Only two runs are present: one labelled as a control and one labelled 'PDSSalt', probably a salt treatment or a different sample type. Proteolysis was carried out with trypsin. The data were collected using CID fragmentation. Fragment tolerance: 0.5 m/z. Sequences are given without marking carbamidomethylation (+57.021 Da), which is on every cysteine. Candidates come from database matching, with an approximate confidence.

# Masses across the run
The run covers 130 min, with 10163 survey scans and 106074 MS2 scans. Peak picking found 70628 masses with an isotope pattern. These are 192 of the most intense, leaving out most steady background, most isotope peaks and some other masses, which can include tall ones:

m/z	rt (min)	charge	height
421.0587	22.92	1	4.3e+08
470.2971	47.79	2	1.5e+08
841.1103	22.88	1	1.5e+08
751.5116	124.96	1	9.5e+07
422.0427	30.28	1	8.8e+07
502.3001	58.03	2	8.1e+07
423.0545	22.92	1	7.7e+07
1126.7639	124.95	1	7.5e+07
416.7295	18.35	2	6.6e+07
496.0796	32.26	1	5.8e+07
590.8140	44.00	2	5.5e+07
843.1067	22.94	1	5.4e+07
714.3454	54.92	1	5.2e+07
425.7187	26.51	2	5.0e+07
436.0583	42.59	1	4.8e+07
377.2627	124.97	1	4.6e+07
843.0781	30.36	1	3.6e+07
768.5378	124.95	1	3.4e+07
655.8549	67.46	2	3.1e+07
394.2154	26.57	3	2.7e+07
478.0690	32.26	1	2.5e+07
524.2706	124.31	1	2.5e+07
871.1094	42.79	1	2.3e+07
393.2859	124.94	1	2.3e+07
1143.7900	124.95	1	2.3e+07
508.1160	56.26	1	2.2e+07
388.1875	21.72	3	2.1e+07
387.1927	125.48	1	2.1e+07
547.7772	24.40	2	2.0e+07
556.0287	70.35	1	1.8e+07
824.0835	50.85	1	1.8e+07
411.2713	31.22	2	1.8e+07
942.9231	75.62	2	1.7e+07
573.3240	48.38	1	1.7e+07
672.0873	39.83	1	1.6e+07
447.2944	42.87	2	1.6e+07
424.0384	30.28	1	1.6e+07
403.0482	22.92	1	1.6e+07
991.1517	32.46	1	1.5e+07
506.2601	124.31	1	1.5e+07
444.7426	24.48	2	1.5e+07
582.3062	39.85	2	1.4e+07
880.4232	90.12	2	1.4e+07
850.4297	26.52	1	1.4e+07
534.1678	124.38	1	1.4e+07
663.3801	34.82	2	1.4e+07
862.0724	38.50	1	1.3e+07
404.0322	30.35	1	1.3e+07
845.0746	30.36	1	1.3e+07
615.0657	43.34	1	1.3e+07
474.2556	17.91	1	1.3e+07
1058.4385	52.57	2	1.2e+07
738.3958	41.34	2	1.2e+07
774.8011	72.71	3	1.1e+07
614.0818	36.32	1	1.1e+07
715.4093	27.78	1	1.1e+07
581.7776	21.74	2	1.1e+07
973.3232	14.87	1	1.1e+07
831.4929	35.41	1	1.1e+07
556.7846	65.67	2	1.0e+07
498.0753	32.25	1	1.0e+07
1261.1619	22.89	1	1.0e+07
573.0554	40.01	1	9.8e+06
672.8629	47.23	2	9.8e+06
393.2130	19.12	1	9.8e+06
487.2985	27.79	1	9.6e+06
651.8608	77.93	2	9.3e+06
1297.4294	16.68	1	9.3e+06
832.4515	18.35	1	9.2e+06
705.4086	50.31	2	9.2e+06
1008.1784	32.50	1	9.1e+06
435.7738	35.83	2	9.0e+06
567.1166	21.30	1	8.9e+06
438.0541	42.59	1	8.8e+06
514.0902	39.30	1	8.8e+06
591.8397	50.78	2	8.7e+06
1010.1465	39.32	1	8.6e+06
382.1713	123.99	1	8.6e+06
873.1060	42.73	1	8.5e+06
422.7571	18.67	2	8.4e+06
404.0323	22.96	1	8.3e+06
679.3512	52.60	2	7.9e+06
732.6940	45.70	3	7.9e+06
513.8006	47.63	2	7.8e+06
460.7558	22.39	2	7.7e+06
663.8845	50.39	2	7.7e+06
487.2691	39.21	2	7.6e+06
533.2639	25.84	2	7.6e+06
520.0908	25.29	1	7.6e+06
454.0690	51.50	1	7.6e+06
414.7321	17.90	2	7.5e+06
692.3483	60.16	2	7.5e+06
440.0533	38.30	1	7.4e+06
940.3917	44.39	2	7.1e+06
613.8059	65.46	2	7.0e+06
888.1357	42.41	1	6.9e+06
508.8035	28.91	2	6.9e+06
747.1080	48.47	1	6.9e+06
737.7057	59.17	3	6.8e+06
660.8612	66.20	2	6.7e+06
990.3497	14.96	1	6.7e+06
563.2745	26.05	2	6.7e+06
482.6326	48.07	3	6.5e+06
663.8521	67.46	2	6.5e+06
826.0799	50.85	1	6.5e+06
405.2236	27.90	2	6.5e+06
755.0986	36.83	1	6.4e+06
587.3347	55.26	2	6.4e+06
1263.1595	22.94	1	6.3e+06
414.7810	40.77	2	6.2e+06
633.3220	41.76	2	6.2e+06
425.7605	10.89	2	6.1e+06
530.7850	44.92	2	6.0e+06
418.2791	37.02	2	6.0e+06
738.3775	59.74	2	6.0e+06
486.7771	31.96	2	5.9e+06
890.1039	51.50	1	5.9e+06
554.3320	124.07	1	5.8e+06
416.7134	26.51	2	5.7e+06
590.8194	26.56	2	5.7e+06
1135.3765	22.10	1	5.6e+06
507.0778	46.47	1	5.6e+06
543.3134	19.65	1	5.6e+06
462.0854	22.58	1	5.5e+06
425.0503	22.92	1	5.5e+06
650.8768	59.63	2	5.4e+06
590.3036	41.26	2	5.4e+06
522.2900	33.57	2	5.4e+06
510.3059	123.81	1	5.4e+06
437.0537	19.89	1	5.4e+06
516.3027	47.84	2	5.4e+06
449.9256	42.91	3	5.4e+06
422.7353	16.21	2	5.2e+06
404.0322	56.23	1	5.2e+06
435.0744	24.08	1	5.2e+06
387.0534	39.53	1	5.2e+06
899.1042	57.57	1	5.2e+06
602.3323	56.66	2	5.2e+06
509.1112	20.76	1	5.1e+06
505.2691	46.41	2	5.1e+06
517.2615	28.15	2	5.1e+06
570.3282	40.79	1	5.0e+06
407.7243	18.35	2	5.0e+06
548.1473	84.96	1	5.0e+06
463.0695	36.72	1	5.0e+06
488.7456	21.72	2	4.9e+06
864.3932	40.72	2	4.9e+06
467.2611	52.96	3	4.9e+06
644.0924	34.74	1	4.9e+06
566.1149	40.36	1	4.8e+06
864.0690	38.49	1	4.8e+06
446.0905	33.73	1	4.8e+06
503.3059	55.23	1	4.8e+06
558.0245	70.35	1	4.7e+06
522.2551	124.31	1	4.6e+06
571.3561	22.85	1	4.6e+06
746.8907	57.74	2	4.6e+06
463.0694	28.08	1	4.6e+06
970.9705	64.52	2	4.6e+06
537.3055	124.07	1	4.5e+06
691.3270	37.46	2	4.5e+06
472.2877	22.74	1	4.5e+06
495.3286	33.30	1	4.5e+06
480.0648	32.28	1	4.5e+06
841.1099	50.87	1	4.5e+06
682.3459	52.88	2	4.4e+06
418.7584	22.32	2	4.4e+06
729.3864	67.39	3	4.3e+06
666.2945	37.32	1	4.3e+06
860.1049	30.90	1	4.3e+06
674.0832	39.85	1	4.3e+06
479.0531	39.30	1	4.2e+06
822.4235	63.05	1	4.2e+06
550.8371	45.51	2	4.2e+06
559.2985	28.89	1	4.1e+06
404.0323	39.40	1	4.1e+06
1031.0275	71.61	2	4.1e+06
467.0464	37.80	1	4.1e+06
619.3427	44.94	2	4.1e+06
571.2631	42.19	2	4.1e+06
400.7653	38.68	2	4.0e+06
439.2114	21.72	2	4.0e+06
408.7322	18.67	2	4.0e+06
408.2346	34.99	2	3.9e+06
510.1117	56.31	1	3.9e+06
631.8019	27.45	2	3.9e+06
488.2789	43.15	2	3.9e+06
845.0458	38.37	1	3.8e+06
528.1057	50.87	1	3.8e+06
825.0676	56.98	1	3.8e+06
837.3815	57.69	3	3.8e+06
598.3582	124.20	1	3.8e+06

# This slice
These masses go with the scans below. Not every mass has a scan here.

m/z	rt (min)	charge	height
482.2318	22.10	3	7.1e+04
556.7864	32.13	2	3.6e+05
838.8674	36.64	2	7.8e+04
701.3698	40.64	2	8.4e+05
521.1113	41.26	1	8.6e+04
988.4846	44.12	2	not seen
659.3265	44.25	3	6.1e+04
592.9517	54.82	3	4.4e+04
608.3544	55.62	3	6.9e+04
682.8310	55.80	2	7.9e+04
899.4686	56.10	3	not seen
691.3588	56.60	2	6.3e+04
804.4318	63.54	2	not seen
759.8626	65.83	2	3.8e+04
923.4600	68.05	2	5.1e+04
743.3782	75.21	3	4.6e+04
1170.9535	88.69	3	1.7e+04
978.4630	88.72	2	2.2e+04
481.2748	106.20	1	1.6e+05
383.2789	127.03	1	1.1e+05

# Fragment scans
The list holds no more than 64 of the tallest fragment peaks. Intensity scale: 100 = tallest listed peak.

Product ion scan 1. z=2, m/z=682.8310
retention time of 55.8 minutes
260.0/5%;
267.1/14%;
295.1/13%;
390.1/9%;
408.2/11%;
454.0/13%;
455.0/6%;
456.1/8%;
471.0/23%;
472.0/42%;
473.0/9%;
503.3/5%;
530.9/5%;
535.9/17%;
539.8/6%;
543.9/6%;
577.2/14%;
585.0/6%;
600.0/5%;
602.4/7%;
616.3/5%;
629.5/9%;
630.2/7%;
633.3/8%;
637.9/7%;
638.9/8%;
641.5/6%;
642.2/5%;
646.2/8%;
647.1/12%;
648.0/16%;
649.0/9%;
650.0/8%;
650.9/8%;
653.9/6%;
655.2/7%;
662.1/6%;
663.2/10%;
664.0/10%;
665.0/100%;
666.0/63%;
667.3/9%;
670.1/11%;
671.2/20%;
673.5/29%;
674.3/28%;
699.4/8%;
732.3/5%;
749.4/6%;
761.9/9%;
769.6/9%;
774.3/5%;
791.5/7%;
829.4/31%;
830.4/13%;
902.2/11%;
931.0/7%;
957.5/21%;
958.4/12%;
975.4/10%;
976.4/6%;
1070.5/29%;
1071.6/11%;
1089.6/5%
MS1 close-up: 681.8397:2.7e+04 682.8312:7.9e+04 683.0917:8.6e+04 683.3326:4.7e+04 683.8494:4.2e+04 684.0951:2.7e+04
Interpretation: MYLQYYINEK - 0.99
Fragment assignments:
829.4	y6+
1070.5	y8+
957.5	y7+
535.9	y8++
267.1	a2+
295.1	b2+
830.4	y6+ M+1
1071.6	y8+ M+1
408.2	b3+
975.4	b7+
390.1	b3-H2O+ or y3+
699.4	b5+
976.4	b7+ M+1
503.3	y4+
1089.6	b8+

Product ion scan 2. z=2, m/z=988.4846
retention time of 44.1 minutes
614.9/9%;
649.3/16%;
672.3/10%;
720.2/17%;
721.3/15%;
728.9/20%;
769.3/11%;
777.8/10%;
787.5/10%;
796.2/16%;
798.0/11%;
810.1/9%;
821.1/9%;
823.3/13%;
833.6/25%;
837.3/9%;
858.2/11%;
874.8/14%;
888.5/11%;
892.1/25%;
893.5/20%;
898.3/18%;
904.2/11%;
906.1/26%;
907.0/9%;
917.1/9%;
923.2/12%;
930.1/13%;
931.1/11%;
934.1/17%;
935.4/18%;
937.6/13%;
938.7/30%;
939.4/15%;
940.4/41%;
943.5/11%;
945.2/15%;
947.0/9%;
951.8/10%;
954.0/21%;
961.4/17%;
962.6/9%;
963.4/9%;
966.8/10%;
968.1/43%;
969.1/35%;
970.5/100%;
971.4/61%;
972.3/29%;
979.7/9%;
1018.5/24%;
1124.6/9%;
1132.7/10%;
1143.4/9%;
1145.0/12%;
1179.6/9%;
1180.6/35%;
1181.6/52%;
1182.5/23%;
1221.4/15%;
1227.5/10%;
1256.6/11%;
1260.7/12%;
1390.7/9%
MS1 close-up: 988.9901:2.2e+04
Interpretation: VTSNQGEELGQIATSNATR - 0.99
Fragment assignments:
940.4	b9-H2O+
1018.5	y10+
720.2	y7+
961.4	y9+
649.3	y6+
1260.7	y12+
888.5	y17++
1256.6	b12+
1143.4	b11+
979.7	precursor-H2O++
962.6	y9+ M+1

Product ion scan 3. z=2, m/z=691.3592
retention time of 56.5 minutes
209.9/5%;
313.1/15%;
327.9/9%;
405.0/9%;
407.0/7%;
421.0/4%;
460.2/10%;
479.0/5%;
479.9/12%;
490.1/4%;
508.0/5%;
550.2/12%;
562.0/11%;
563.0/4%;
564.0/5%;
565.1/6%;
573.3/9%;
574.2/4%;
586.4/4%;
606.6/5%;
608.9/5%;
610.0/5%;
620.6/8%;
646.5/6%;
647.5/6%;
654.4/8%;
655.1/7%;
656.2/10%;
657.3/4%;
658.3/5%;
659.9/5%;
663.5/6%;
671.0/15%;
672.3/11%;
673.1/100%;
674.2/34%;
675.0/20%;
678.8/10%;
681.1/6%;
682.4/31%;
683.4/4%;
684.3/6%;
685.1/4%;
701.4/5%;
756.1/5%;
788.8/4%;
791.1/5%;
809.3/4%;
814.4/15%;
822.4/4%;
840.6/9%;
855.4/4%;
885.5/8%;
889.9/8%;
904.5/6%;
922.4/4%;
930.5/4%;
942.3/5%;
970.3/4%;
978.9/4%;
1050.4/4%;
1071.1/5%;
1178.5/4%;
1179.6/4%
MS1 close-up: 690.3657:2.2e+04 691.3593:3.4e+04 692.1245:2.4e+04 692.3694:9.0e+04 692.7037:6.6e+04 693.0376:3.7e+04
Interpretation: EGFYALQLGAGQK - 0.99
Fragment assignments:
682.4	precursor-H2O++
814.4	y8+
550.2	b5-H2O+
460.2	y5+
573.3	y6+
885.5	y9+
904.5	b8-H2O+
684.3	y7-NH3+
701.4	y7+
479.0	b4-H2O+
1050.4	b10+
1178.5	y11-NH3+
809.3	b7+
1179.6	y11-NH3+ M+1
922.4	b8+
574.2	y6+ M+1

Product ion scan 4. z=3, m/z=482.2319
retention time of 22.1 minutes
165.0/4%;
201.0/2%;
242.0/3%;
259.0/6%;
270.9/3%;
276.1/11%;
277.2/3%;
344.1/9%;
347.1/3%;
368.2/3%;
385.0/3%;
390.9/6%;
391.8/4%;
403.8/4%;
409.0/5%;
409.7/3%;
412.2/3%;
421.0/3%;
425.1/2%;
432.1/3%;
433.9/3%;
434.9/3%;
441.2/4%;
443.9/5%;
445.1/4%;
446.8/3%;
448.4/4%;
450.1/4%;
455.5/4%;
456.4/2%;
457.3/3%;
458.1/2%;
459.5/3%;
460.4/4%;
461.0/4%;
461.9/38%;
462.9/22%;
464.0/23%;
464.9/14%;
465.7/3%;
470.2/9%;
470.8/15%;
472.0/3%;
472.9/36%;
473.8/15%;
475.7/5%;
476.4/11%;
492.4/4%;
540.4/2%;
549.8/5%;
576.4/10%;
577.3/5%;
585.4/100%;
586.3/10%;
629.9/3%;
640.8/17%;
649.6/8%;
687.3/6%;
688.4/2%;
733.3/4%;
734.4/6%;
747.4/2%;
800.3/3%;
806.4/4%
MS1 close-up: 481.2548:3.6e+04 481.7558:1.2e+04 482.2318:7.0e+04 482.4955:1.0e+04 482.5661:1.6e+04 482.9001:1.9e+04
Interpretation: FQADVQTDQGAHK - 0.98
Fragment assignments:
585.4	y11++
461.9	b4+
276.1	b2+
476.4	precursor-H2O+++
576.4	y11-H2O++
649.6	y12++ or b12++
412.2	y4+
347.1	b3+

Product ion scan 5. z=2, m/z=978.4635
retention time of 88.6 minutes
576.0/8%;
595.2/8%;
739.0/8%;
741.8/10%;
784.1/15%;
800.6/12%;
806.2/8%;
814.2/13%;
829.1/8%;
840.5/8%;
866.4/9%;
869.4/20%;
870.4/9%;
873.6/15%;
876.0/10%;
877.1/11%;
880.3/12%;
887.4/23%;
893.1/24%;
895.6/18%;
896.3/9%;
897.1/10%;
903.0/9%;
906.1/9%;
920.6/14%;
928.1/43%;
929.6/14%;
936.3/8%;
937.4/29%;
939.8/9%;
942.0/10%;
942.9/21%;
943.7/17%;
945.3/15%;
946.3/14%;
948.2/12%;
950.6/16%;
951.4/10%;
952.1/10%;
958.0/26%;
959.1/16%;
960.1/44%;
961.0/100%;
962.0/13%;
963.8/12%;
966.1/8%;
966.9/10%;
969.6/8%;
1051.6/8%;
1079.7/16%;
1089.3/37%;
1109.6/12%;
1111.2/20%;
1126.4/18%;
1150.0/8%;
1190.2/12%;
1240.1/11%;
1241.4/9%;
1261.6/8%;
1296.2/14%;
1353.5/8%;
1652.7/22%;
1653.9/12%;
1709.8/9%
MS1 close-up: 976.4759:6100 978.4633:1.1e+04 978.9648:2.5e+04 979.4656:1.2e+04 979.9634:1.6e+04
Interpretation: NQLTELMSGLAEHDLGPM - 0.25
Fragment assignments:
1652.7	b15+
869.4	y8+
1126.4	y11+
1653.9	b15+ M+1
870.4	y8+ M+1
1709.8	b16+
1353.5	y13-NH3+
969.6	precursor-H2O++

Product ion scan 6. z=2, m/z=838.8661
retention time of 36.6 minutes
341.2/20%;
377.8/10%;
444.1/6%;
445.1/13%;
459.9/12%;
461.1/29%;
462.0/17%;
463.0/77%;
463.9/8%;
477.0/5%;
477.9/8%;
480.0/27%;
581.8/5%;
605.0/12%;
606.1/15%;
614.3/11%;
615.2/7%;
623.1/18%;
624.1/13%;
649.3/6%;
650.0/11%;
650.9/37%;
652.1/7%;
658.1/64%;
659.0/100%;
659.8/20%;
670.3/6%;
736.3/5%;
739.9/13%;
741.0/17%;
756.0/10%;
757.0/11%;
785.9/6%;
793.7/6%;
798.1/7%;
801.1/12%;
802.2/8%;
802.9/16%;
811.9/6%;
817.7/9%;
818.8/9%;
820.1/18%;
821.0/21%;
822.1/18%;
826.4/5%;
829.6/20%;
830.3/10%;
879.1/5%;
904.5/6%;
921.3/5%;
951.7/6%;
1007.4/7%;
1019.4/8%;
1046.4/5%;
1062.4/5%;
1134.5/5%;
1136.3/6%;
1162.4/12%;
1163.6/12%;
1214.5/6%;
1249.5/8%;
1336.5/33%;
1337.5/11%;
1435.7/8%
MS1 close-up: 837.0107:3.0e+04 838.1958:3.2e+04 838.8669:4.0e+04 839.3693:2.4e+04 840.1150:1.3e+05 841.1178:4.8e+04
Interpretation: AAVDADDDAYEAEPPK - 0.99
Fragment assignments:
658.1	b7+
1336.5	b13+
829.6	precursor-H2O++
341.2	y3+
1337.5	b13+ M+1
1435.7	y13+
1249.5	y11+
1019.4	y9+
1007.4	b10+
670.3	y6+
1136.3	b11+
904.5	y8+
1134.5	y10+
826.4	b9-H2O+

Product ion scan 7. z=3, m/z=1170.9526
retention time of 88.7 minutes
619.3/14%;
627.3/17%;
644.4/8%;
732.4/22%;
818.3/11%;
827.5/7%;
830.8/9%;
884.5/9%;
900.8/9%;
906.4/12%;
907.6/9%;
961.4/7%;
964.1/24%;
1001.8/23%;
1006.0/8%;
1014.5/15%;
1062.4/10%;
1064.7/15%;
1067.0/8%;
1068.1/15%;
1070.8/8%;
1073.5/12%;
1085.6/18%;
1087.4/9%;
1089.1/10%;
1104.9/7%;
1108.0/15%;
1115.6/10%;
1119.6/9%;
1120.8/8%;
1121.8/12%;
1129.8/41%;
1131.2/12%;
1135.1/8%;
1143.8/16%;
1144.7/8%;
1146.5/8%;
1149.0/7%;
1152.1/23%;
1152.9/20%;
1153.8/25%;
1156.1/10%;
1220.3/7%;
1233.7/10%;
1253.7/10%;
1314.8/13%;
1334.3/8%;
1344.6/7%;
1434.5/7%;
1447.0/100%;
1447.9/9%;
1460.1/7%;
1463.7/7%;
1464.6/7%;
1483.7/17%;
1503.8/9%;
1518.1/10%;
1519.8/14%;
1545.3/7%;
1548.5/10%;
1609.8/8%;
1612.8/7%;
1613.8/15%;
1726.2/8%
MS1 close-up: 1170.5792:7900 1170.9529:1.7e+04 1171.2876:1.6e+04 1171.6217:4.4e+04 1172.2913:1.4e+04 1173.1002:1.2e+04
Interpretation: SGFDVLPPATEAGAAVTGPLPVPLPGSVSDGTAPIPR - 0.90
Fragment assignments:
1447.0	y31++
1129.8	b24++
964.1	y20++
732.4	y15++
627.3	y13++
1483.7	b16+
1014.5	y21++
619.3	b6+
1073.5	b23++
1253.7	y13+
884.5	b9+
1334.3	b29-H2O++
1135.1	y24++
1464.6	y15+ M+1
1463.7	y15+

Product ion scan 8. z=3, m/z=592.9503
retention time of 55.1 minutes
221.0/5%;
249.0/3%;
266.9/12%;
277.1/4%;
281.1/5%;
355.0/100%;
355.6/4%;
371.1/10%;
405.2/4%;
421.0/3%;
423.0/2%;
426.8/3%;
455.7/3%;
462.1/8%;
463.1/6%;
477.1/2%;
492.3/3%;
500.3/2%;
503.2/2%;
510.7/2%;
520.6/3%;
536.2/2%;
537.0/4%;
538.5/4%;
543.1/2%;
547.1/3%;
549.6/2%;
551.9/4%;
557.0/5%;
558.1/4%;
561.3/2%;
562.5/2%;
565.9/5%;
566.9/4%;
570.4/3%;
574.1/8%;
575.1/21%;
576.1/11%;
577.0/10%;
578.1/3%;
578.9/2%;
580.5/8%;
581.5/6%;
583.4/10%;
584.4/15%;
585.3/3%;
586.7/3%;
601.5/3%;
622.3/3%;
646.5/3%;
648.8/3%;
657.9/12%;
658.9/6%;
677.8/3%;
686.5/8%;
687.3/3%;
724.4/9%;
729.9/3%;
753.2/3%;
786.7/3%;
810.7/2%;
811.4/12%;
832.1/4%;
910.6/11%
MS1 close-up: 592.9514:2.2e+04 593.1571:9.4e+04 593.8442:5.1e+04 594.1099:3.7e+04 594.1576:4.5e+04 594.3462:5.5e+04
Interpretation: HAADGLGMVDYALGSGGGK as its M+1 isotope - 0.99
Fragment assignments:
575.1	y7+
657.9	b13++
576.1	y7+ M+1
686.5	b14++
462.1	y6+
753.2	b8+
622.3	b7+

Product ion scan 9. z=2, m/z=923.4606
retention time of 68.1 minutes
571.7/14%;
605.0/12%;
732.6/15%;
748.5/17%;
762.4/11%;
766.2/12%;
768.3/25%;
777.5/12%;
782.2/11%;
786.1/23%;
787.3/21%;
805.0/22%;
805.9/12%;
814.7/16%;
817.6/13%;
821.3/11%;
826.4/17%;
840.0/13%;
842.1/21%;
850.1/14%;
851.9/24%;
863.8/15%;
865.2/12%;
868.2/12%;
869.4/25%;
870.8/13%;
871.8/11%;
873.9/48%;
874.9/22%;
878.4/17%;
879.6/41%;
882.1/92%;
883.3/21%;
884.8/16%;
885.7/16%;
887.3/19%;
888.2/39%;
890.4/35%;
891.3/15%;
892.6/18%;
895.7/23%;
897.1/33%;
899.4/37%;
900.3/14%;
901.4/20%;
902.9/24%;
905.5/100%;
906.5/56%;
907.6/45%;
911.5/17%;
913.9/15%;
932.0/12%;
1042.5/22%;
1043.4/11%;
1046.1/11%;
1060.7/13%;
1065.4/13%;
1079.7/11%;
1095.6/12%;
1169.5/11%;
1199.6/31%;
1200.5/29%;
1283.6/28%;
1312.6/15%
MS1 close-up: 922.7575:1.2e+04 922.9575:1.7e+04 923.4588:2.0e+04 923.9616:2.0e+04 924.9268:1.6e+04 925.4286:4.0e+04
Interpretation: NSDESISALPVDDLIEK as its M+1 isotope - 0.60
Fragment assignments:
899.4	b9-H2O+
1199.6	y11+
1200.5	y11+ M+1
913.9	precursor-H2O++
1312.6	y12+
900.3	b9-H2O+ M+1
1095.6	b11-H2O+ or y10-NH3+

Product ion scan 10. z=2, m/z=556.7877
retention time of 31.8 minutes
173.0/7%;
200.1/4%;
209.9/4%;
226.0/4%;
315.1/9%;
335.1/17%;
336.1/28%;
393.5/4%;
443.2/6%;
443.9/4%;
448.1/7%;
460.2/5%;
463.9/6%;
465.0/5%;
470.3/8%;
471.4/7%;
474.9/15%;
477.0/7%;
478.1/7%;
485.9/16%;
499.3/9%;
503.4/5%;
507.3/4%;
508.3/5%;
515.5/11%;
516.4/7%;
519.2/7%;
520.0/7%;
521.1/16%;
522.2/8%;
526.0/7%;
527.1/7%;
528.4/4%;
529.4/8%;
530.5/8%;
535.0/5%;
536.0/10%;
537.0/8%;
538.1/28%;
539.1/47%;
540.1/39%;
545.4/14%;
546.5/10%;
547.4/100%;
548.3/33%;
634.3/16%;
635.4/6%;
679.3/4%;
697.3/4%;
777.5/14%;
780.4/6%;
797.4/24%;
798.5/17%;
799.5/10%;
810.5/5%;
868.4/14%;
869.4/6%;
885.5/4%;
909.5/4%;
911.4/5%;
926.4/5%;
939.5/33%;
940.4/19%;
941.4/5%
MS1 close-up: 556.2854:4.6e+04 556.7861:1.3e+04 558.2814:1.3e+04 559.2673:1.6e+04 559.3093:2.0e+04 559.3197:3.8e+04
Interpretation: ATAAYDALSTK as its M+1 isotope - 0.99
Fragment assignments:
547.4	precursor-H2O++
939.5	y9+
797.4	y7+
940.4	y9+ M+1
335.1	y3+
634.3	y6+
868.4	y8+
777.5	b8+
315.1	b4+
470.3	y9++
519.2	y5+
478.1	b5+
173.0	b2+
635.4	y6+ M+1
869.4	y8+ M+1
780.4	y7-NH3+
460.2	b5-H2O+
226.0	b3-H2O+

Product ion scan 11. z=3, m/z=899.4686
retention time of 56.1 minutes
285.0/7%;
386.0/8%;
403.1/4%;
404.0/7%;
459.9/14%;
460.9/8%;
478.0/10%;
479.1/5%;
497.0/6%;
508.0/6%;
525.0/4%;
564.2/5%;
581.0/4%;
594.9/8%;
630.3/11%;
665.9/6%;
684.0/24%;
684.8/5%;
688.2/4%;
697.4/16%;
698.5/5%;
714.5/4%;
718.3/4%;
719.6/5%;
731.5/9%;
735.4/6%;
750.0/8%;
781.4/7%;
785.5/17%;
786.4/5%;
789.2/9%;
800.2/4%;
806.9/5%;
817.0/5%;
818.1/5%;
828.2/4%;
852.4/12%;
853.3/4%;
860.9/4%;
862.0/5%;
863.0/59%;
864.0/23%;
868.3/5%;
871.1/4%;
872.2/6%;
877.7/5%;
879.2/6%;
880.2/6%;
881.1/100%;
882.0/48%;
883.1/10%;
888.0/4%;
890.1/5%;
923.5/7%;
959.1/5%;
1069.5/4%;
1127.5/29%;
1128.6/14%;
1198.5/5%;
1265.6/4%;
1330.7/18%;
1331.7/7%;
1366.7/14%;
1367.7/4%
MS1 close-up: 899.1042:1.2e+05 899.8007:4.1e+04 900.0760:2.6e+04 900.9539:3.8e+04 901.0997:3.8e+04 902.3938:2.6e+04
Interpretation: AAAADPAAAAAPPAAAAPAAPAPAVSLDETK - 0.90
Fragment assignments:
1127.5	y11+
684.0	y14++
1330.7	b17+
785.5	b20++
1128.6	y11+ M+1
1366.7	y14+
852.4	b11+
630.3	b16++
594.9	b15++
750.0	b19++
1331.7	b17+ M+1
781.4	b10+
665.9	b17++
719.6	y15++
1198.5	y12+
1367.7	y14+ M+1
714.5	b18++
853.3	b11+ M+1

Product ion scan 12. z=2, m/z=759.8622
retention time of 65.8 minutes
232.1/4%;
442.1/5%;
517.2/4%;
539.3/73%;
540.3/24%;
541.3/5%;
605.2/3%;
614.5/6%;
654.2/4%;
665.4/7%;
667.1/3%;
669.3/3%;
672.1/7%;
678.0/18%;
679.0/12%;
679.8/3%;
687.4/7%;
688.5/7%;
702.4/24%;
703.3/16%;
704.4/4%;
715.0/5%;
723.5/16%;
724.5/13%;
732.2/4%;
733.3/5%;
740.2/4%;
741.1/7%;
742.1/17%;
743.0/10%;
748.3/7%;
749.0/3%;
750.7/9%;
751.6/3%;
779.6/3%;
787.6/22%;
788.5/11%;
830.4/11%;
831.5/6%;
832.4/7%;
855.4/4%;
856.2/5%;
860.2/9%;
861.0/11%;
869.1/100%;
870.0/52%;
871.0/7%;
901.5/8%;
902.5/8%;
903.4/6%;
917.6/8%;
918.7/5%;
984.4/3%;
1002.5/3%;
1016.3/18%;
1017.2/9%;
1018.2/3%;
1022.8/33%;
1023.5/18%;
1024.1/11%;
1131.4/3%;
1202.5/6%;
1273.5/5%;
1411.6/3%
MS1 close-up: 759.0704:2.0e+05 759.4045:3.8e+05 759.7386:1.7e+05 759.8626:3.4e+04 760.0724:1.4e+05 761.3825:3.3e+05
Interpretation: [Acetyl]-ASATTAAAEWEAAAR - 0.90
Fragment assignments:
750.7	precursor-H2O++
687.4	b8+
832.4	y7+
1202.5	b12+
1273.5	b13+
669.3	b8-H2O+
1002.5	b10+
1131.4	b11+
984.4	b10-H2O+

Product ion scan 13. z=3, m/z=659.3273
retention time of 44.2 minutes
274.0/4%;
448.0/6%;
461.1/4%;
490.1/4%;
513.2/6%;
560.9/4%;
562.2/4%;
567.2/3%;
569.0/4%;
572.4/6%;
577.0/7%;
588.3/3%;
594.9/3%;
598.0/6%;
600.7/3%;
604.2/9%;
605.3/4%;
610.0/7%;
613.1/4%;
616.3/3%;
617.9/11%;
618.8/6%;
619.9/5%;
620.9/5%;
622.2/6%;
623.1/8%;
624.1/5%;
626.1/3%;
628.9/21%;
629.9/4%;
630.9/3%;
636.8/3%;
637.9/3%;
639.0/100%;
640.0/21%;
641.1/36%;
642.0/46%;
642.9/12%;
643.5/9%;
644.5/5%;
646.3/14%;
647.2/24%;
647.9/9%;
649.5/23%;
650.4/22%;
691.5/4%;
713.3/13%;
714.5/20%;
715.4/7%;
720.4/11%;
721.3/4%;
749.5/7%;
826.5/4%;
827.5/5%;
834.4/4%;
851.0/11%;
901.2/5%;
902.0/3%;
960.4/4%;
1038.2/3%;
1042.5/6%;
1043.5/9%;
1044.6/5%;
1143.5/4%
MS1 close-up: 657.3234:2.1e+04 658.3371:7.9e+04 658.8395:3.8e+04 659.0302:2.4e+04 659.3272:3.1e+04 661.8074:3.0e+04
The same neutral mass as scan 2, at another charge and at about the same time. Recurring here: scan 2's b11+, y6+ and y7+.
Interpretation: VTSNQGEELGQIATSNATR - 0.85
Fragment assignments:
649.5	y6+
628.9	b12++
720.4	y7+
851.0	b17++
572.4	b11++
513.2	b5-NH3+
461.1	y4+
1143.5	b11+
721.3	y7+ M+1

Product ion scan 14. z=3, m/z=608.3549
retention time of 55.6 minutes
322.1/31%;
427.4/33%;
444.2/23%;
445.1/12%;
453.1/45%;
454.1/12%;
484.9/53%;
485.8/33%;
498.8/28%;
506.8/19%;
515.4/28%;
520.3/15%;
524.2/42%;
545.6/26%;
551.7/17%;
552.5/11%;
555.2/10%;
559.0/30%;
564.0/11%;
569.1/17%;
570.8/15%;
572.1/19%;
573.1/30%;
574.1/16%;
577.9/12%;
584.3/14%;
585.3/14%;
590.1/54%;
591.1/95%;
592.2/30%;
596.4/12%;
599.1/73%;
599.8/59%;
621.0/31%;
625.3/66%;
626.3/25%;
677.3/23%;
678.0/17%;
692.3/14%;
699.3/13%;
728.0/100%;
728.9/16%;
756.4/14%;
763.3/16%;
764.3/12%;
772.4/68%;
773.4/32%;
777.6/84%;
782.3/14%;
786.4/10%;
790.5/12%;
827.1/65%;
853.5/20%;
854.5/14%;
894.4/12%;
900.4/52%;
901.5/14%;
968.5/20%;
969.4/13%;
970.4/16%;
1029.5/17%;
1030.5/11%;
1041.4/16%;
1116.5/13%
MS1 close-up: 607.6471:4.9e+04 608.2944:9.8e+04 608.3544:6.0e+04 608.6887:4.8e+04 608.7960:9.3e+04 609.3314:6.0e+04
Interpretation: VAVVTINRPDALNALTR - 0.99
Fragment assignments:
728.0	y13++
777.6	y14++
625.3	b12++
827.1	y15++
427.4	b8++
621.0	y11++
677.3	y12++
853.5	b8+
569.1	b11++
970.4	y9+
854.5	b8+ M+1
564.0	y10++

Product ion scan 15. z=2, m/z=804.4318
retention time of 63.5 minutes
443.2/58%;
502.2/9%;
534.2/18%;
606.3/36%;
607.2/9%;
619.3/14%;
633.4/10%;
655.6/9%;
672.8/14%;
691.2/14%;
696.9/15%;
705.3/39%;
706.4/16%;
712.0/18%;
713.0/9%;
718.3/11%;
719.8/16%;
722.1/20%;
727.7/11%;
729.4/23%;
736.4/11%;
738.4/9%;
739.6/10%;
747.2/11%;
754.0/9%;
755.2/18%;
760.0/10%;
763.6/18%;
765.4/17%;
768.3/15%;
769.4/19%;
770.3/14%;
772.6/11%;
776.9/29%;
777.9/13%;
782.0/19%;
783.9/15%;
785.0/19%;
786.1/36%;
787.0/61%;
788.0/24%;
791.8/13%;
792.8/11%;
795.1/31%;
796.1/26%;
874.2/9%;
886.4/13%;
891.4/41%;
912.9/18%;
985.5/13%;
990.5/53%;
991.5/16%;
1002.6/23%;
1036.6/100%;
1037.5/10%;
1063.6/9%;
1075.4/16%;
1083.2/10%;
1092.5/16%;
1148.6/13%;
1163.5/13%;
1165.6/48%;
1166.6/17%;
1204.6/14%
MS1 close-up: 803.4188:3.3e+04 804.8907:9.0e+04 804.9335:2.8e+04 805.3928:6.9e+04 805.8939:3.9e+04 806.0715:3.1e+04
Interpretation: VVFVANSWVYPQAK - 0.99
Fragment assignments:
443.2	y4+
1165.6	b10+
891.4	y7+
705.3	y6+
606.3	y5+
795.1	precursor-H2O++
1002.6	b9+
1166.6	b10+ M+1
706.4	y6+ M+1
1092.5	y9+
1075.4	y9-NH3+
985.5	b9-NH3+
886.4	b8-NH3+
1163.5	y10+
1148.6	b10-NH3+
607.2	y5+ M+1

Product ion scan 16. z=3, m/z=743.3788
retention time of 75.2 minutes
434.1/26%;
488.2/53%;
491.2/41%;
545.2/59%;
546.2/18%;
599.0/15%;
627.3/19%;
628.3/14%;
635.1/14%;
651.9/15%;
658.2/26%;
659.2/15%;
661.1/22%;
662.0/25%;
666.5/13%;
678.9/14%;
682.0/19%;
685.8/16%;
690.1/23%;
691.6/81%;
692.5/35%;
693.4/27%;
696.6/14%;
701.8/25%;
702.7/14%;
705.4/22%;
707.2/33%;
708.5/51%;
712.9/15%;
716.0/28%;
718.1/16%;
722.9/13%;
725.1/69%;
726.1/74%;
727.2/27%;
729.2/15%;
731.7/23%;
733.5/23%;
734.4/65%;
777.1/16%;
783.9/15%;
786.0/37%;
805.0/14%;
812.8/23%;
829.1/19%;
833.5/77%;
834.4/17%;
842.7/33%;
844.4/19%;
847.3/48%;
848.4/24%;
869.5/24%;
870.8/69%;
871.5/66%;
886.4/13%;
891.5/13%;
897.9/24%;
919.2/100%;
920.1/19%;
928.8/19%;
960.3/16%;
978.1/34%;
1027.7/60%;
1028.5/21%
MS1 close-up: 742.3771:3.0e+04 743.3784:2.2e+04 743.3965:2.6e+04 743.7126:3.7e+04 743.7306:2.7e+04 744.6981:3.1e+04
Interpretation: HIPVISGTEMMGMVSIGDVVR - 0.99
Fragment assignments:
870.8	b17++
1027.7	b20++
545.2	y5+
488.2	y4+
786.0	b15++
978.1	b19++
842.7	b16++
658.2	y6+
844.4	y8+
627.3	b12++
546.2	y5+ M+1
599.0	b11++
891.5	y17++

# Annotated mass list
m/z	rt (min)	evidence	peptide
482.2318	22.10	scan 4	FQADVQTDQGAHK
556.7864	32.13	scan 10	ATAAYDALSTK as its M+1 isotope
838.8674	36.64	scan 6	AAVDADDDAYEAEPPK
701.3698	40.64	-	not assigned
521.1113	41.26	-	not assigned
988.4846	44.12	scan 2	VTSNQGEELGQIATSNATR
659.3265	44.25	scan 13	VTSNQGEELGQIATSNATR
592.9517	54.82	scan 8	HAADGLGMVDYALGSGGGK as its M+1 isotope
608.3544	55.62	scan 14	VAVVTINRPDALNALTR
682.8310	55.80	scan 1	MYLQYYINEK
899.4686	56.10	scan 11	AAAADPAAAAAPPAAAAPAAPAPAVSLDETK
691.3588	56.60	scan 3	EGFYALQLGAGQK
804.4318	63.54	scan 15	VVFVANSWVYPQAK
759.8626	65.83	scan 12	[Acetyl]-ASATTAAAEWEAAAR
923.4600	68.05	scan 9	NSDESISALPVDDLIEK as its M+1 isotope (uncertain)
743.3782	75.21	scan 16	HIPVISGTEMMGMVSIGDVVR
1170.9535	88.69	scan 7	SGFDVLPPATEAGAAVTGPLPVPLPGSVSDGTAPIPR
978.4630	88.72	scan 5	NQLTELMSGLAEHDLGPM (only a guess)
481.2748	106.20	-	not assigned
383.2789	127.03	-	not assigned